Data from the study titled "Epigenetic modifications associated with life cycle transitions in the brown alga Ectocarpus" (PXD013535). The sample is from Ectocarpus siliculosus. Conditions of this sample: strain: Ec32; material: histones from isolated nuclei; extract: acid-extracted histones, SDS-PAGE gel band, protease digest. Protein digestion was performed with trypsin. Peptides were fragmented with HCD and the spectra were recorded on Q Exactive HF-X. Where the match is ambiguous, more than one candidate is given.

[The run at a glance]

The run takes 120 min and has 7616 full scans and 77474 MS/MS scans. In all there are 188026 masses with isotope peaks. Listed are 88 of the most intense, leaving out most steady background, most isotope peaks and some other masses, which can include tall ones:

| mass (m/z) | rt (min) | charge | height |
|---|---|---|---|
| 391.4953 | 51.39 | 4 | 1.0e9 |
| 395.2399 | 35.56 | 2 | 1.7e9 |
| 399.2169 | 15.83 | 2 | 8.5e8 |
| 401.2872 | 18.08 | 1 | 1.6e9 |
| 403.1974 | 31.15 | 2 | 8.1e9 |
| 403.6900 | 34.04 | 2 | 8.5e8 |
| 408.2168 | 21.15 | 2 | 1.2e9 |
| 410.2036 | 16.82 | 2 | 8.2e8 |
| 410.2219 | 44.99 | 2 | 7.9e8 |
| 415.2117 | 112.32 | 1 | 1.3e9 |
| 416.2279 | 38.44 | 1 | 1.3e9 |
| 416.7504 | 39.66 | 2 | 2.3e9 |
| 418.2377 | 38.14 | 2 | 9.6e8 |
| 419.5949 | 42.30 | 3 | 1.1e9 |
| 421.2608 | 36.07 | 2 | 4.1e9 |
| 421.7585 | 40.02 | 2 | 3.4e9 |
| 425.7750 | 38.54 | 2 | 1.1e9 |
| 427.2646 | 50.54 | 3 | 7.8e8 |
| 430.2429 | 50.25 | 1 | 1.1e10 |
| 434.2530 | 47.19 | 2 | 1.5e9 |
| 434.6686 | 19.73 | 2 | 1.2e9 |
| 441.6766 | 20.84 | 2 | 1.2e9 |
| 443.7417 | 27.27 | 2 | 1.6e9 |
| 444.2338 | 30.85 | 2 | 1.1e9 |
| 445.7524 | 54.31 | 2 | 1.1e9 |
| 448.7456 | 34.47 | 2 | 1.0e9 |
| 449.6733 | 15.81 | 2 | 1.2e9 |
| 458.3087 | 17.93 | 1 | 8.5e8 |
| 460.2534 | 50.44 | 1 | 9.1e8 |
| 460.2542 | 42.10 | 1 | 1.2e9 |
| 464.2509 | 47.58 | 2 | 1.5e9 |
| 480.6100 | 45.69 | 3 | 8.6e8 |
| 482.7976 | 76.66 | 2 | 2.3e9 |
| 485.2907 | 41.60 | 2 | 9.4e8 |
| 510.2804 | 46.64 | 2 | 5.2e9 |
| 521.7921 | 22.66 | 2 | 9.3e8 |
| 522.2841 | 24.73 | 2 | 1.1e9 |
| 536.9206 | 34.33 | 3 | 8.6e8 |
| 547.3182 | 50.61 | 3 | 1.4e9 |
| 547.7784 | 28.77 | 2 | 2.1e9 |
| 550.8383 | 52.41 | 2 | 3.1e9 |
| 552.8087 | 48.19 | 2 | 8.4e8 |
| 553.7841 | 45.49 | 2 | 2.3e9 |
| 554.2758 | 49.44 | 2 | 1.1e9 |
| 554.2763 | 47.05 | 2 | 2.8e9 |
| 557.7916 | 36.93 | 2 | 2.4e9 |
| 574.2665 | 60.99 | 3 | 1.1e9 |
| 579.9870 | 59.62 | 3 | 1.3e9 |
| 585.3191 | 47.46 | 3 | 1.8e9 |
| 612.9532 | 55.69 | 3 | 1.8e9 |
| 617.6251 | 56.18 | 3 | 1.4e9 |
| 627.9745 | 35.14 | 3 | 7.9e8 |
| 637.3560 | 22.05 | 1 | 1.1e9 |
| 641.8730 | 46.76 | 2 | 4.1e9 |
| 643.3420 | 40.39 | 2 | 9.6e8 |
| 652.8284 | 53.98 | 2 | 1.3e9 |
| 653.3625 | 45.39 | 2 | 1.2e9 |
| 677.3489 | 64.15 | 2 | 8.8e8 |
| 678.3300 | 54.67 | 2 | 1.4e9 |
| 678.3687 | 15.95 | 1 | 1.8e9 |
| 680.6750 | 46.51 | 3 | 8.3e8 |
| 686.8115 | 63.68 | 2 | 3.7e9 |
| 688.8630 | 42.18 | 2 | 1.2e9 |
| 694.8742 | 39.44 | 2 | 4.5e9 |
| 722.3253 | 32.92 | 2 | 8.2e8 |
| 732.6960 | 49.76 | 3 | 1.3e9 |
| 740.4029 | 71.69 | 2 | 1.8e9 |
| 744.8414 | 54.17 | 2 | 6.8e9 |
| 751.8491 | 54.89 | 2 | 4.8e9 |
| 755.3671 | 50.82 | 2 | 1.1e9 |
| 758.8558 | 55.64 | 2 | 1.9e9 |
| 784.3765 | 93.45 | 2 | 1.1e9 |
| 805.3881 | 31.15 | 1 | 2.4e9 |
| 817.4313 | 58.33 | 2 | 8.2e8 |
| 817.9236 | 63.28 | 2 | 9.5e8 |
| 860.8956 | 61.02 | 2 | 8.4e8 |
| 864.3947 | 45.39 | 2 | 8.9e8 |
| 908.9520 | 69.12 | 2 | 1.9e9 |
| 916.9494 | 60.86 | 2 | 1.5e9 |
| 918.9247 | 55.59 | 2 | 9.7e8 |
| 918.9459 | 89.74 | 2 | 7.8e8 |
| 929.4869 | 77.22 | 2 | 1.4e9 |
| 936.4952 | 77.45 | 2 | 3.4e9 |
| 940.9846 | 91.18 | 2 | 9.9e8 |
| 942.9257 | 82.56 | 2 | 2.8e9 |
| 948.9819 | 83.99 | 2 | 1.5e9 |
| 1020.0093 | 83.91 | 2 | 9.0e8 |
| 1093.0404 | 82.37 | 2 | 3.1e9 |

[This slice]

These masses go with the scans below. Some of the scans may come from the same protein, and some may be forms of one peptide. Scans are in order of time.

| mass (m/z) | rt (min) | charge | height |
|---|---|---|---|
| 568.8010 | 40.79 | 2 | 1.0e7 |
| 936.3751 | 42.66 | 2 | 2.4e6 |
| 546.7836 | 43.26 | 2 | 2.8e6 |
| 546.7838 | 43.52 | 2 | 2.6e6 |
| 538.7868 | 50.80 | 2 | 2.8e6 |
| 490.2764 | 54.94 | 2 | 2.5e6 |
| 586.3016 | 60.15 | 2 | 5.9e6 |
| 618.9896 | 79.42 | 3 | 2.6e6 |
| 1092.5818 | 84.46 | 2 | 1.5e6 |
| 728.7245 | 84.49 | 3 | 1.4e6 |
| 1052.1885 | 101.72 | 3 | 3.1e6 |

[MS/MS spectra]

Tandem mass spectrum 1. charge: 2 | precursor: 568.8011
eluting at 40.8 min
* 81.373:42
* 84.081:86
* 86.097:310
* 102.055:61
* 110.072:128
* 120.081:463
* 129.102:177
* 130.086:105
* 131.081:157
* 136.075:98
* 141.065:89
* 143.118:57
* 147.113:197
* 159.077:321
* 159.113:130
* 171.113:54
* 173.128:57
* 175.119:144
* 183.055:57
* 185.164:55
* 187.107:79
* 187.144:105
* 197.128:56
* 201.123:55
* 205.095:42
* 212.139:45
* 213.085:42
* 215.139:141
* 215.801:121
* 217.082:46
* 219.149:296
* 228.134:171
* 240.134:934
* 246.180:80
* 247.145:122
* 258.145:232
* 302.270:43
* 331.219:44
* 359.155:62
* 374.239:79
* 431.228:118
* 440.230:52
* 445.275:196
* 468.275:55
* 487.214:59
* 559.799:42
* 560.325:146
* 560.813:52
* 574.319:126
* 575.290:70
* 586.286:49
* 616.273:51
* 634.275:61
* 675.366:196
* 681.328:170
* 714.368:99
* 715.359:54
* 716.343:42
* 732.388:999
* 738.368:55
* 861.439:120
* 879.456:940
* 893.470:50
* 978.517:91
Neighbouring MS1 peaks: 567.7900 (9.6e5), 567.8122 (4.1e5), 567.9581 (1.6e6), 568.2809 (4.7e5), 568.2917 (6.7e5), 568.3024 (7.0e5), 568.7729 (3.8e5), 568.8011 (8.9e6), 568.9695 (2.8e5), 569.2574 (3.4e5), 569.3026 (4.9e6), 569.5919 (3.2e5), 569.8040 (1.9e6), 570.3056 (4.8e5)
Fragment ions: 147.11 y1 +K, 246.18 y2 +V, 374.24 y3 +Q, 445.28 y4 +A, 574.32 y5 +E, 675.37 y6 +T, 732.39 y7 +G, 879.46 y8 +F, 440.23 y8(2+), 978.52 y9 +V, 159.08 b2 +AS, 258.15 b3 +V, 129.10 y1-H2O, 130.09 y1-NH3, 714.37 y7-H2O, 715.36 y7-NH3, 861.44 y8-H2O, 431.23 y8-H2O(2+), 141.07 b2-H2O, 240.13 b3-H2O, 131.08 a2, 559.80 precursor-H2O(2+), 159.11 internal-SV-CO, 187.11 internal-SV, 205.10 internal-FG, 219.15 internal-VF-CO, 228.13 internal-QV, 247.15 internal-VF, 359.16 internal-GTEA, 84.08 immonium K-NH3, 102.06 immonium E, 120.08 immonium F
Leading candidate: ASVFGTEAQVK
Reliability: very strong, 99%
Source protein: Plastid lipid-associated protein/fibrillin conserved domain-containing protein (Esi_0078_0066, D8LT52)

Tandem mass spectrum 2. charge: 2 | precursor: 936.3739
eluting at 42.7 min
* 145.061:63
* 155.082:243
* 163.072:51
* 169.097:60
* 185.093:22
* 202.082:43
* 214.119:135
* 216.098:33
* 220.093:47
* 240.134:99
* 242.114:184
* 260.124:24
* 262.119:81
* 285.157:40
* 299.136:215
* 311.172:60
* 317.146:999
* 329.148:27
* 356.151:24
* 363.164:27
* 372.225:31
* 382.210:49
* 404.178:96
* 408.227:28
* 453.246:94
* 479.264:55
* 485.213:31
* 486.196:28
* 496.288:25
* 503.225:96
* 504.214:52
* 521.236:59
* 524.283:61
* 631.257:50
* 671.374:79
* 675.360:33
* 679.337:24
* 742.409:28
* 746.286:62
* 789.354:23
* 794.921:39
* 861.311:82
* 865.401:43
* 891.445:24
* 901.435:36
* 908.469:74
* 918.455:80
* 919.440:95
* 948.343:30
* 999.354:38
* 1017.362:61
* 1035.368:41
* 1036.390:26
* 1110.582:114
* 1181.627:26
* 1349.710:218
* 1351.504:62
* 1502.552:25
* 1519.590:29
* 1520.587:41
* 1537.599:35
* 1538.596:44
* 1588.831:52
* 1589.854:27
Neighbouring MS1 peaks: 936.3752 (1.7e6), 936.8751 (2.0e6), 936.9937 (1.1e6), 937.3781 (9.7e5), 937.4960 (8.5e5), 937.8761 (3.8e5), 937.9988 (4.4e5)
Fragment ions: 163.07 y2 +SG, 220.09 y3 +G, 317.15 y4 +P, 404.18 y5 +S, 1351.50 y14, 262.12 b2 +FN, 363.16 b3 +T, 521.24 b5 +GT, 145.06 y2-H2O, 202.08 y3-H2O, 299.14 y4-H2O, 503.23 b5-H2O, 504.21 b5-NH3, 1537.60 b15-H2O, 155.08 internal-PG, 185.09 internal-PS, 216.10 internal-NT, 242.11 internal-SPG, 260.12 internal-TGT, 329.15 internal-SSPG, 631.26 internal-PSTSEE, 1538.60 b15-H2O iso1
Leading candidate: FNTGTPSTSEEDDSSPGSG
Reliability: strong, 90%
Source protein: Plastid lipid-associated protein/fibrillin conserved domain-containing protein (Esi_0078_0066, D8LT52)

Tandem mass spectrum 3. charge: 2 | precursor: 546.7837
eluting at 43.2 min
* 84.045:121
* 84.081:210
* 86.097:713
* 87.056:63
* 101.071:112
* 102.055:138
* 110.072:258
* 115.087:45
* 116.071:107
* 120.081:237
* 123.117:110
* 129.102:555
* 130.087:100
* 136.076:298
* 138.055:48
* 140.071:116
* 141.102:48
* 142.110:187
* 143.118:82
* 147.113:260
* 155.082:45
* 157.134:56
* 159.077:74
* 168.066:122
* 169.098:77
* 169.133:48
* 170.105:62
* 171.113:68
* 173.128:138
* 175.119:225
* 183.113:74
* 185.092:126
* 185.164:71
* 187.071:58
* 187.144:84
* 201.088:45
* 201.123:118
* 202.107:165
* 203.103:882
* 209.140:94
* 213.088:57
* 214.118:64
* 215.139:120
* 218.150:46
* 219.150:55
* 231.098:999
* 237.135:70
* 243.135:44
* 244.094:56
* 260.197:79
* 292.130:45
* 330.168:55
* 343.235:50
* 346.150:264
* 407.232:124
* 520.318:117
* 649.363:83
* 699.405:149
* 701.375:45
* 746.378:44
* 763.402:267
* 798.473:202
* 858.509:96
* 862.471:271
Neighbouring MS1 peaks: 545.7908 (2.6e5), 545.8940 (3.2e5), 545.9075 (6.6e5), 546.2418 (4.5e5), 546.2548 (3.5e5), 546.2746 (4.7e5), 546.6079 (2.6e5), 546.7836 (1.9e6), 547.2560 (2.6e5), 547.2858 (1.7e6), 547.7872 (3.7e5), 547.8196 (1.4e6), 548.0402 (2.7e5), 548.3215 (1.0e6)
Fragment ions: 147.11 y1 +K, 260.20 y2 +L, 407.23 y3 +M[Oxidation], 520.32 y4 +L, 649.36 y5 +E, 763.40 y6 +N, 862.47 y7 +V, 231.10 b2 +TE, 330.17 b3 +V, 129.10 y1-H2O, 130.09 y1-NH3, 343.24 y3-CH4SO, 699.41 y6-CH4SO, 746.38 y6-NH3, 798.47 y7-CH4SO, 213.09 b2-H2O, 203.10 a2, 214.12 internal-VN, 215.14 internal-EL-CO, 243.14 internal-EL, 244.09 internal-NE, 84.05 immonium E-H2O, 84.08 immonium K-NH3, 86.10 immonium L/I, 87.06 immonium N, 102.06 immonium E
Leading candidate: TEVNELM[Oxidation]LK
Reliability: very strong, 99%
Source protein: Plastid lipid-associated protein/fibrillin conserved domain-containing protein (Esi_0078_0066, D8LT52)

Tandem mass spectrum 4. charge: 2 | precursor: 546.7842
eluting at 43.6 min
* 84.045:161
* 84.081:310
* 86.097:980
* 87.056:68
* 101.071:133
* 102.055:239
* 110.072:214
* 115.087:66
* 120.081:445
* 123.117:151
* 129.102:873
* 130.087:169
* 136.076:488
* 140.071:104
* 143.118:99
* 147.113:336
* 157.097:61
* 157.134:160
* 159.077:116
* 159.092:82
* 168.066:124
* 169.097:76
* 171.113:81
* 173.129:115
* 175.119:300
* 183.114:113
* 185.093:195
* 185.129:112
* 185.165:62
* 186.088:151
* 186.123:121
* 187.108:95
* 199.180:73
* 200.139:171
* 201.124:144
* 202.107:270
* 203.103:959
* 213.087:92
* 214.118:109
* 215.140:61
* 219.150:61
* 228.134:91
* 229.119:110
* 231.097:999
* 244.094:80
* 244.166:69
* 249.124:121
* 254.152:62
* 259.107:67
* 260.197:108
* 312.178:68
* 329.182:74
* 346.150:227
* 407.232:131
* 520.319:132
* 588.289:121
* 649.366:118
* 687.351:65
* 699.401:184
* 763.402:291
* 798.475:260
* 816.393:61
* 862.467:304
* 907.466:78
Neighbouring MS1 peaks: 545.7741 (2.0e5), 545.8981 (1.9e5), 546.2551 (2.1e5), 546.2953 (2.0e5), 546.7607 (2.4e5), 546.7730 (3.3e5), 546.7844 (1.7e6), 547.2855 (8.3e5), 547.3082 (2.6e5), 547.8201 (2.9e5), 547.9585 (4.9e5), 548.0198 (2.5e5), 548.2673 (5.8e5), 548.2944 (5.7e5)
Same precursor as scan 3 and at about the same time. Recurring here: that scan's b2, y1, y2, y3, y4, y5, y6 and y7.
Fragment ions: 147.11 y1 +K, 260.20 y2 +L, 407.23 y3 +M[Oxidation], 520.32 y4 +L, 649.37 y5 +E, 763.40 y6 +N, 862.47 y7 +V, 231.10 b2 +TE, 129.10 y1-H2O, 130.09 y1-NH3, 699.40 y6-CH4SO, 798.48 y7-CH4SO, 213.09 b2-H2O, 203.10 a2, 84.05 immonium E-H2O, 84.08 immonium K-NH3, 86.10 immonium L/I, 87.06 immonium N, 102.06 immonium E
Leading candidate: TEVNELM[Oxidation]LK
Reliability: very strong, 99%
Source protein: Plastid lipid-associated protein/fibrillin conserved domain-containing protein (Esi_0078_0066, D8LT52)

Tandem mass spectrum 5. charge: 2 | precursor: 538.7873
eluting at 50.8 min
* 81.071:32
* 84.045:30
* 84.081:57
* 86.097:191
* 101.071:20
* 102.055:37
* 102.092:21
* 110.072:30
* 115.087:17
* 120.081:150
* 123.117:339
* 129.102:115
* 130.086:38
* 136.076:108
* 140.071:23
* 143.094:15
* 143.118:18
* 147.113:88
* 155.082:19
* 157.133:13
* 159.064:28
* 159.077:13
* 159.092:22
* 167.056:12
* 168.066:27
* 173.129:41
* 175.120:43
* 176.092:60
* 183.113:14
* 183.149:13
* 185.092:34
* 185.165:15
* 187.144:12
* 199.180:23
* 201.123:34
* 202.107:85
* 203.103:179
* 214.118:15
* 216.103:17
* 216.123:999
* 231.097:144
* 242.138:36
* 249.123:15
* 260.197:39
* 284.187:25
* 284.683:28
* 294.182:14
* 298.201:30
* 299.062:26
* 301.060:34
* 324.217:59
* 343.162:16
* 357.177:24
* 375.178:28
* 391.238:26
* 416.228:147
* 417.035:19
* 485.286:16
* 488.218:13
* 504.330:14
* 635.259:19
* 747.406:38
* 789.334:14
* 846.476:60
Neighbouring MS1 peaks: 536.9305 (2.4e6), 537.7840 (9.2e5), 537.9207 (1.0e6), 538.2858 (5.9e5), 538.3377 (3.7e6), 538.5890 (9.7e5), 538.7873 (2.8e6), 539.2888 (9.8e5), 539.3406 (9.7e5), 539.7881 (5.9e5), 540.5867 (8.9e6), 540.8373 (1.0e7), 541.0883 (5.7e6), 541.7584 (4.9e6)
Compared with scan 3, the neutral mass is about 15.99 Da lighter. Shared peaks include that scan's b2, y1 and y2. Shifted by that mass: that scan's y3 to 391.24, y6 to 747.41, y7 to 846.48.
Fragment ions: 147.11 y1 +K, 260.20 y2 +L, 391.24 y3 +M, 747.41 y6 +NEL, 846.48 y7 +V, 231.10 b2 +TE, 129.10 y1-H2O, 130.09 y1-NH3, 203.10 a2, 343.16 internal-EVN, 357.18 internal-NEL, 488.22 internal-NELM, 84.05 immonium E-H2O, 84.08 immonium K-NH3, 86.10 immonium L/I, 102.06 immonium E
Leading candidate: TEVNELMLK
Reliability: very strong, 99%
Source protein: Plastid lipid-associated protein/fibrillin conserved domain-containing protein (Esi_0078_0066, D8LT52)

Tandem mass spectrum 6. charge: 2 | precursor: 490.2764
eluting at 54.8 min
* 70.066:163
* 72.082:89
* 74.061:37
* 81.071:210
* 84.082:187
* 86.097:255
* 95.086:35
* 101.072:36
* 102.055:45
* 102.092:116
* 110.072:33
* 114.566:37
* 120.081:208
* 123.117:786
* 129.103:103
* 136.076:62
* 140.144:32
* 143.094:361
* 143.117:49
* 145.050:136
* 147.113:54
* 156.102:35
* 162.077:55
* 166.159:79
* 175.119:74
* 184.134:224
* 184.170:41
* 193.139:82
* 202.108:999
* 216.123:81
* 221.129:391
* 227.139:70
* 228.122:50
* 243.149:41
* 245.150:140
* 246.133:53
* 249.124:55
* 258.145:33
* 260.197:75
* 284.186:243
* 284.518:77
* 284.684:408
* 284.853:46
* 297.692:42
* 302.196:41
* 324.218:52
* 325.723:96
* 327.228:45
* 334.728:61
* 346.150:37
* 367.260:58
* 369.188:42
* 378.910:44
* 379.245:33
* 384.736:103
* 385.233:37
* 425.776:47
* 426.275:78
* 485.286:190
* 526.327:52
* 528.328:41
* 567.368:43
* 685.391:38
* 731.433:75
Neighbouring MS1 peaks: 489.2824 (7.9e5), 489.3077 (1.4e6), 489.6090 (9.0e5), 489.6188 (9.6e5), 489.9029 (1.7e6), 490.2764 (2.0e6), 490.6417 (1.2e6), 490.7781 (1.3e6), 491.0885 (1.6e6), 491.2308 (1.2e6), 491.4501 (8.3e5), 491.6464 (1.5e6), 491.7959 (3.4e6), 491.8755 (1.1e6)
Fragment ions: 147.11 y1 +K, 260.20 y2 +L, 731.43 y7, 249.12 b2 +TF, 129.10 y1-H2O, 74.06 a1, 221.13 a2, 72.08 immonium V, 84.08 immonium K-NH3, 86.10 immonium L/I, 120.08 immonium F
Leading candidate: TFSAVVDLK
Reliability: strong, 85%
Alternatives: other (very weak, 15%)
Source protein: Plastid lipid-associated protein/fibrillin conserved domain-containing protein (Esi_0078_0066, D8LT52)

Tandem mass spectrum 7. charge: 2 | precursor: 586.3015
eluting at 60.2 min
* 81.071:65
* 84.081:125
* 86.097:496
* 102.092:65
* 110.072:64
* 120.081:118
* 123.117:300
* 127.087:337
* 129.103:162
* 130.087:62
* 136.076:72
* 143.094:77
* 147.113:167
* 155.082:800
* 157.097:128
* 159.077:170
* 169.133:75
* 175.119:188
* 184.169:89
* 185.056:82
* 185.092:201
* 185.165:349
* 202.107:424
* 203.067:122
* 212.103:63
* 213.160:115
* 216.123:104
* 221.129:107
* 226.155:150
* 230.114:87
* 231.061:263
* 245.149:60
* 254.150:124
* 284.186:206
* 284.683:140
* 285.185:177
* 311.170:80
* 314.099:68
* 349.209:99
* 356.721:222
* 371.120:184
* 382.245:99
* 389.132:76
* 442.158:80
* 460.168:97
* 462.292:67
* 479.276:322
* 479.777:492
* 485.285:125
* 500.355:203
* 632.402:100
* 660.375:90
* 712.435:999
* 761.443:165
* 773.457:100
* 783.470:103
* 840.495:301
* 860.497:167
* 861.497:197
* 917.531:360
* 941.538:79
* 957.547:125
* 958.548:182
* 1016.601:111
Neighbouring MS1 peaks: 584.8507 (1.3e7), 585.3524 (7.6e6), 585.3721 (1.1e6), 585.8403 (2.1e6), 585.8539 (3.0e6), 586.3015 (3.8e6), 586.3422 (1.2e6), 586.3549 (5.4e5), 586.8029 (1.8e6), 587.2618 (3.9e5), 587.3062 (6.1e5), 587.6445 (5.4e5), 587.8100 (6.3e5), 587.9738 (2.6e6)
Fragment ions: 175.12 y1 +R, 500.36 y4 +LLV, 712.44 y6 +PD, 356.72 y6(2+), 783.47 y7 +A, 840.50 y8 +G, 941.54 y9 +T, 231.06 b2 +DD, 389.13 b4 +TG, 460.17 b5 +A, 314.10 b3-H2O, 371.12 b4-H2O, 442.16 b5-H2O, 203.07 a2, 212.10 internal-TGA-H2O, 230.11 internal-TGA, 86.10 immonium L/I
Leading candidate: DDTGAPDLLVR
Reliability: very strong, 99%
Source protein: Plastid lipid-associated protein/fibrillin conserved domain-containing protein (Esi_0078_0066, D8LT52)

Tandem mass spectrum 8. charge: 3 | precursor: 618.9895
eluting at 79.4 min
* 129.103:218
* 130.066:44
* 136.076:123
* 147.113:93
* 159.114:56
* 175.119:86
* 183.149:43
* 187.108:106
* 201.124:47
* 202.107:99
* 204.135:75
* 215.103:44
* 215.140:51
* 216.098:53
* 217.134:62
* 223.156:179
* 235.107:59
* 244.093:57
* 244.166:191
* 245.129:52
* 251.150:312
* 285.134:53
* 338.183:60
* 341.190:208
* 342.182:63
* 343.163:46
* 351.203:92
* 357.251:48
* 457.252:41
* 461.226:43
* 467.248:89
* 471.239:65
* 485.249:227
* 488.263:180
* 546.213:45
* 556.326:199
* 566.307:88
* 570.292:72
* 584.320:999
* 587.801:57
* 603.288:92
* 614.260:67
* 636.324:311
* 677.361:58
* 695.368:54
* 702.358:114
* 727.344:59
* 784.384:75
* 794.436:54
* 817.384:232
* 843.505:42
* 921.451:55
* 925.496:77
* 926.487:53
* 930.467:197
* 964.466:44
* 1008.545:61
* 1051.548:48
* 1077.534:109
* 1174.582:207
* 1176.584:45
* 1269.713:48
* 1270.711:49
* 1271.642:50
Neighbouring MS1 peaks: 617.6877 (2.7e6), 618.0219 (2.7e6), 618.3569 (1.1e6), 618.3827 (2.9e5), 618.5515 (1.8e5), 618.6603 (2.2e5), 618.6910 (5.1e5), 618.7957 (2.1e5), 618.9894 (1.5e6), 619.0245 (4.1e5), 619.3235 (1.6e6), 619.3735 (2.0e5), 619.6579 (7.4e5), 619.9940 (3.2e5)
Fragment ions: 147.11 y1 +K, 204.14 y2 +G, 351.20 y3 +F, 488.26 y4 +H, 603.29 y5 +D, 702.36 y6 +V, 817.38 y7 +D, 930.47 y8 +L, 1077.53 y9 +F, 1174.58 y10 +P, 587.80 y10(2+), 1271.64 y11 +P, 636.32 y11(2+), 251.15 b2 +HL, 338.18 b3 +S, 485.25 b4 +F, 584.32 b5 +V, 341.19 b6(2+) +P, 925.50 b8 +PF, 129.10 y1-H2O, 187.11 y2-NH3, 471.24 y4-NH3, 566.31 b5-H2O, 223.16 a2, 556.33 a5, 201.12 internal-LS, 215.10 internal-DV, 217.13 internal-PF-CO, 235.11 internal-SF, 245.13 internal-PF, 285.13 internal-HF, 342.18 internal-PPF, 570.29 internal-PPFLD
Leading candidate: HLSFVPPFLDVDHFGK
Reliability: very strong, 99%
Source protein: L-type lectin-like domain-containing protein (Esi_0227_0052, D7FS50)

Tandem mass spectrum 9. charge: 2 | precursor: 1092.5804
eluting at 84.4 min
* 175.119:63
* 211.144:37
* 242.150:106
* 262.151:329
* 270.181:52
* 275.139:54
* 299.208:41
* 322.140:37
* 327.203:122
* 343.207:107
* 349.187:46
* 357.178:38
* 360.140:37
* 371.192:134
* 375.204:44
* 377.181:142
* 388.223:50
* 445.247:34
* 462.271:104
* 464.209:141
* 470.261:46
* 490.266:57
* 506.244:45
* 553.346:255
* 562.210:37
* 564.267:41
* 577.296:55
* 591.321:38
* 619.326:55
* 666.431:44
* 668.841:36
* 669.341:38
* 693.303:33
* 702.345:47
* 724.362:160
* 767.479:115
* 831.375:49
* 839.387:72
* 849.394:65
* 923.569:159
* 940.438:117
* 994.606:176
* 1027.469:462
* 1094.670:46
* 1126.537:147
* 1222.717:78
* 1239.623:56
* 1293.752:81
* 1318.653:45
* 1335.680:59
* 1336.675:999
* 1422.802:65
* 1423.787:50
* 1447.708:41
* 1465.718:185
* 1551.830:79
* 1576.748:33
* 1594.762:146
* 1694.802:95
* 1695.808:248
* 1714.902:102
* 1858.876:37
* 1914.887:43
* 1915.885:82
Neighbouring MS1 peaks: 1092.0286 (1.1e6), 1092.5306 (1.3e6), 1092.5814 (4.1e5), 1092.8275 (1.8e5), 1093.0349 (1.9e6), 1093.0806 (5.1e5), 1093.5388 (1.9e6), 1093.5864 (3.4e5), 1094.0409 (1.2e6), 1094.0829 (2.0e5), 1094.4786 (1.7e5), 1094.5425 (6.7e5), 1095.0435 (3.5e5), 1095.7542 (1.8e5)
Fragment ions: 175.12 y1 +R, 343.21 y3 +PA, 553.35 y5 +PI, 666.43 y6 +I, 767.48 y7 +T, 923.57 y9 +GV, 994.61 y10 +A, 1222.72 y12 +EV, 1293.75 y13 +A, 1422.80 y14 +E, 1551.83 y15 +E, 1714.90 y16 +Y, 242.15 b2 +LQ, 371.19 b3 +E, 470.26 b4 +V, 357.18 internal-QEV
Leading candidate: LQEVYEEAEVAGVTIPIPAR
Reliability: very strong, 99%
Source protein: Plastid lipid-associated protein/fibrillin conserved domain-containing protein (Esi_0078_0066, D8LT52)
Apparently also in the isolation window: GVIGYTEEPLVSTDFISDSR/2 at m/z 1093.04, with 262.15 y2, 270.18 b3, 327.20 b4, 377.18 y3, 464.21 y4, 490.27 b5, 577.30 y5, 724.36 y6, 839.39 y7, 849.39 b8, 940.44 y8, 1027.47 y9, 1126.54 y10, 1239.62 y11, 1336.68 y12, 1465.72 y13, 1594.76 y14, 1695.81 y15, 1858.88 y16, 1915.89 y17

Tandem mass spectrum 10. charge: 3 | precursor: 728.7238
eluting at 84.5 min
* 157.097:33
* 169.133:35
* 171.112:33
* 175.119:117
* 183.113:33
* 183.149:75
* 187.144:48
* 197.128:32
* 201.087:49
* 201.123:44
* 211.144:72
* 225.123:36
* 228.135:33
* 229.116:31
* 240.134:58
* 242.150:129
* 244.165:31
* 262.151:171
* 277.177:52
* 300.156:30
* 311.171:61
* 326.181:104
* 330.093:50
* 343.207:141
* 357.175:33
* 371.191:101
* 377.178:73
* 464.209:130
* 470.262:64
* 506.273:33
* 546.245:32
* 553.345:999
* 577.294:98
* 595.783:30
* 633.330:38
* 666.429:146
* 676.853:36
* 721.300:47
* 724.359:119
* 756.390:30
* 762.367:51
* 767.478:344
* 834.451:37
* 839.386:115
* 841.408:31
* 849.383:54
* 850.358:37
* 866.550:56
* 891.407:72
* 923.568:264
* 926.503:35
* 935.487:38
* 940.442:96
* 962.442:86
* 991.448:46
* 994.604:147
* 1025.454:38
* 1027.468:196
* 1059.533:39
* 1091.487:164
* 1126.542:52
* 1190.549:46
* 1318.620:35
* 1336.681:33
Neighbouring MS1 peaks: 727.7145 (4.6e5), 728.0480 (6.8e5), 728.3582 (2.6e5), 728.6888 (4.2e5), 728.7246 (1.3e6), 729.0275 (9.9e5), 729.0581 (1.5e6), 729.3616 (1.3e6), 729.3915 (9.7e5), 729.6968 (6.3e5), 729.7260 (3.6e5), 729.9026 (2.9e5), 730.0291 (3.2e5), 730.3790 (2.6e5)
The same neutral mass as scan 9, at another charge and at about the same time. The peaks in common include that scan's b4, y1, y3, y5, y6, y7, y9 and y10.
Fragment ions: 175.12 y1 +R, 343.21 y3 +PA, 553.35 y5 +PI, 277.18 y5(2+), 666.43 y6 +I, 767.48 y7 +T, 866.55 y8 +V, 923.57 y9 +G, 994.60 y10 +A, 242.15 b2 +LQ, 371.19 b3 +E, 470.26 b4 +V, 633.33 b5 +Y, 762.37 b6 +E, 891.41 b7 +E, 962.44 b8 +A, 1091.49 b9 +E, 1190.55 b10 +V, 1318.62 b12 +AG, 326.18 y3-NH3, 225.12 b2-NH3, 171.11 internal-VA, 183.11 internal-VT-H2O, 183.15 internal-IP-CO, 201.09 internal-EA, 201.12 internal-VT, 211.14 internal-IP, 228.14 internal-VAG, 229.12 internal-EV, 300.16 internal-AEV, 357.18 internal-QEV
Leading candidate: LQEVYEEAEVAGVTIPIPAR
Reliability: very strong, 99%
Source protein: Plastid lipid-associated protein/fibrillin conserved domain-containing protein (Esi_0078_0066, D8LT52)
Apparently also in the isolation window: GVIGYTEEPLVSTDFISDSR/3 at m/z 729.03, with 157.10 b2, 262.15 y2, 377.18 y3, 464.21 y4, 577.29 y5, 724.36 y6, 839.39 y7, 940.44 y8, 1027.47 y9, 1059.53 b10, 1126.54 y10, 1336.68 y12

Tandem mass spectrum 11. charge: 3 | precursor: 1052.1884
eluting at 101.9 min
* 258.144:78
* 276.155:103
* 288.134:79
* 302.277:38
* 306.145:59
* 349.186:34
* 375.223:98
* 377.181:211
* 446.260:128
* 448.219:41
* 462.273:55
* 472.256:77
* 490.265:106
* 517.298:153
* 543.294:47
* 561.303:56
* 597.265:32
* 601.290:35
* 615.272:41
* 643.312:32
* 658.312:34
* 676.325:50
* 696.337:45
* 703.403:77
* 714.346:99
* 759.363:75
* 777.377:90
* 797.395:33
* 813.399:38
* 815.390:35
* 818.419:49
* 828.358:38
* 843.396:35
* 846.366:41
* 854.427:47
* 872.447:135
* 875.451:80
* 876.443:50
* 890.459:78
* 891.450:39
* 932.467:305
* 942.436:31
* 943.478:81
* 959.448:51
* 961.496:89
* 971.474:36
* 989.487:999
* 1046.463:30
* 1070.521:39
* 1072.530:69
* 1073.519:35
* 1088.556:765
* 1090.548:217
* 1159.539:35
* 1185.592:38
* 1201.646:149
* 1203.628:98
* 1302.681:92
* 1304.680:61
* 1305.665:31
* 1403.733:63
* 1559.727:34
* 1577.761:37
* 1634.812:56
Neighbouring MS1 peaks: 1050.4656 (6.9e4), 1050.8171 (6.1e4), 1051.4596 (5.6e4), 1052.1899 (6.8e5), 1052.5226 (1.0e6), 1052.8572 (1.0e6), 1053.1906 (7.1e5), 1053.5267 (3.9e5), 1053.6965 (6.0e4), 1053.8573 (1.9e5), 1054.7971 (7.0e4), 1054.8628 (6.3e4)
Fragment ions: no ion series assigned
Leading candidate: unknown

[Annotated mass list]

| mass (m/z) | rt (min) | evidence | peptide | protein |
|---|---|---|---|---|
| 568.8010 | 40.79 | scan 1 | ASVFGTEAQVK | Plastid lipid-associated protein/fibrillin conserved domain-containing protein (D8LT52) |
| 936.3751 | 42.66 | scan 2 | FNTGTPSTSEEDDSSPGSG | Plastid lipid-associated protein/fibrillin conserved domain-containing protein (D8LT52) |
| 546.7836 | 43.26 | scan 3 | TEVNELM[Oxidation]LK | Plastid lipid-associated protein/fibrillin conserved domain-containing protein (D8LT52) |
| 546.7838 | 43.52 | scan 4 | TEVNELM[Oxidation]LK | Plastid lipid-associated protein/fibrillin conserved domain-containing protein (D8LT52) |
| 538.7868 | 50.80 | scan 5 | TEVNELMLK | Plastid lipid-associated protein/fibrillin conserved domain-containing protein (D8LT52) |
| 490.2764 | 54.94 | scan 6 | TFSAVVDLK | Plastid lipid-associated protein/fibrillin conserved domain-containing protein (D8LT52) |
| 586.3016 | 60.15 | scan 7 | DDTGAPDLLVR | Plastid lipid-associated protein/fibrillin conserved domain-containing protein (D8LT52) |
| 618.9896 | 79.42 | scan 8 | HLSFVPPFLDVDHFGK | L-type lectin-like domain-containing protein (D7FS50) |
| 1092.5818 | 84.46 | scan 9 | LQEVYEEAEVAGVTIPIPAR | Plastid lipid-associated protein/fibrillin conserved domain-containing protein (D8LT52) |
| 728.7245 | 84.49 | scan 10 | LQEVYEEAEVAGVTIPIPAR | Plastid lipid-associated protein/fibrillin conserved domain-containing protein (D8LT52) |
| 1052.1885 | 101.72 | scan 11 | no label | - |

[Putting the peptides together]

- Scans 1, 2, 3, 4, 5, 6, 7, 9 and 10: 6 peptides of Plastid lipid-associated protein/fibrillin conserved domain-containing protein (Esi_0078_0066, D8LT52). These scans cover residues 37-45, 89-97, 116-126, 139-158, 179-189 and 223-241 of its 241 residues.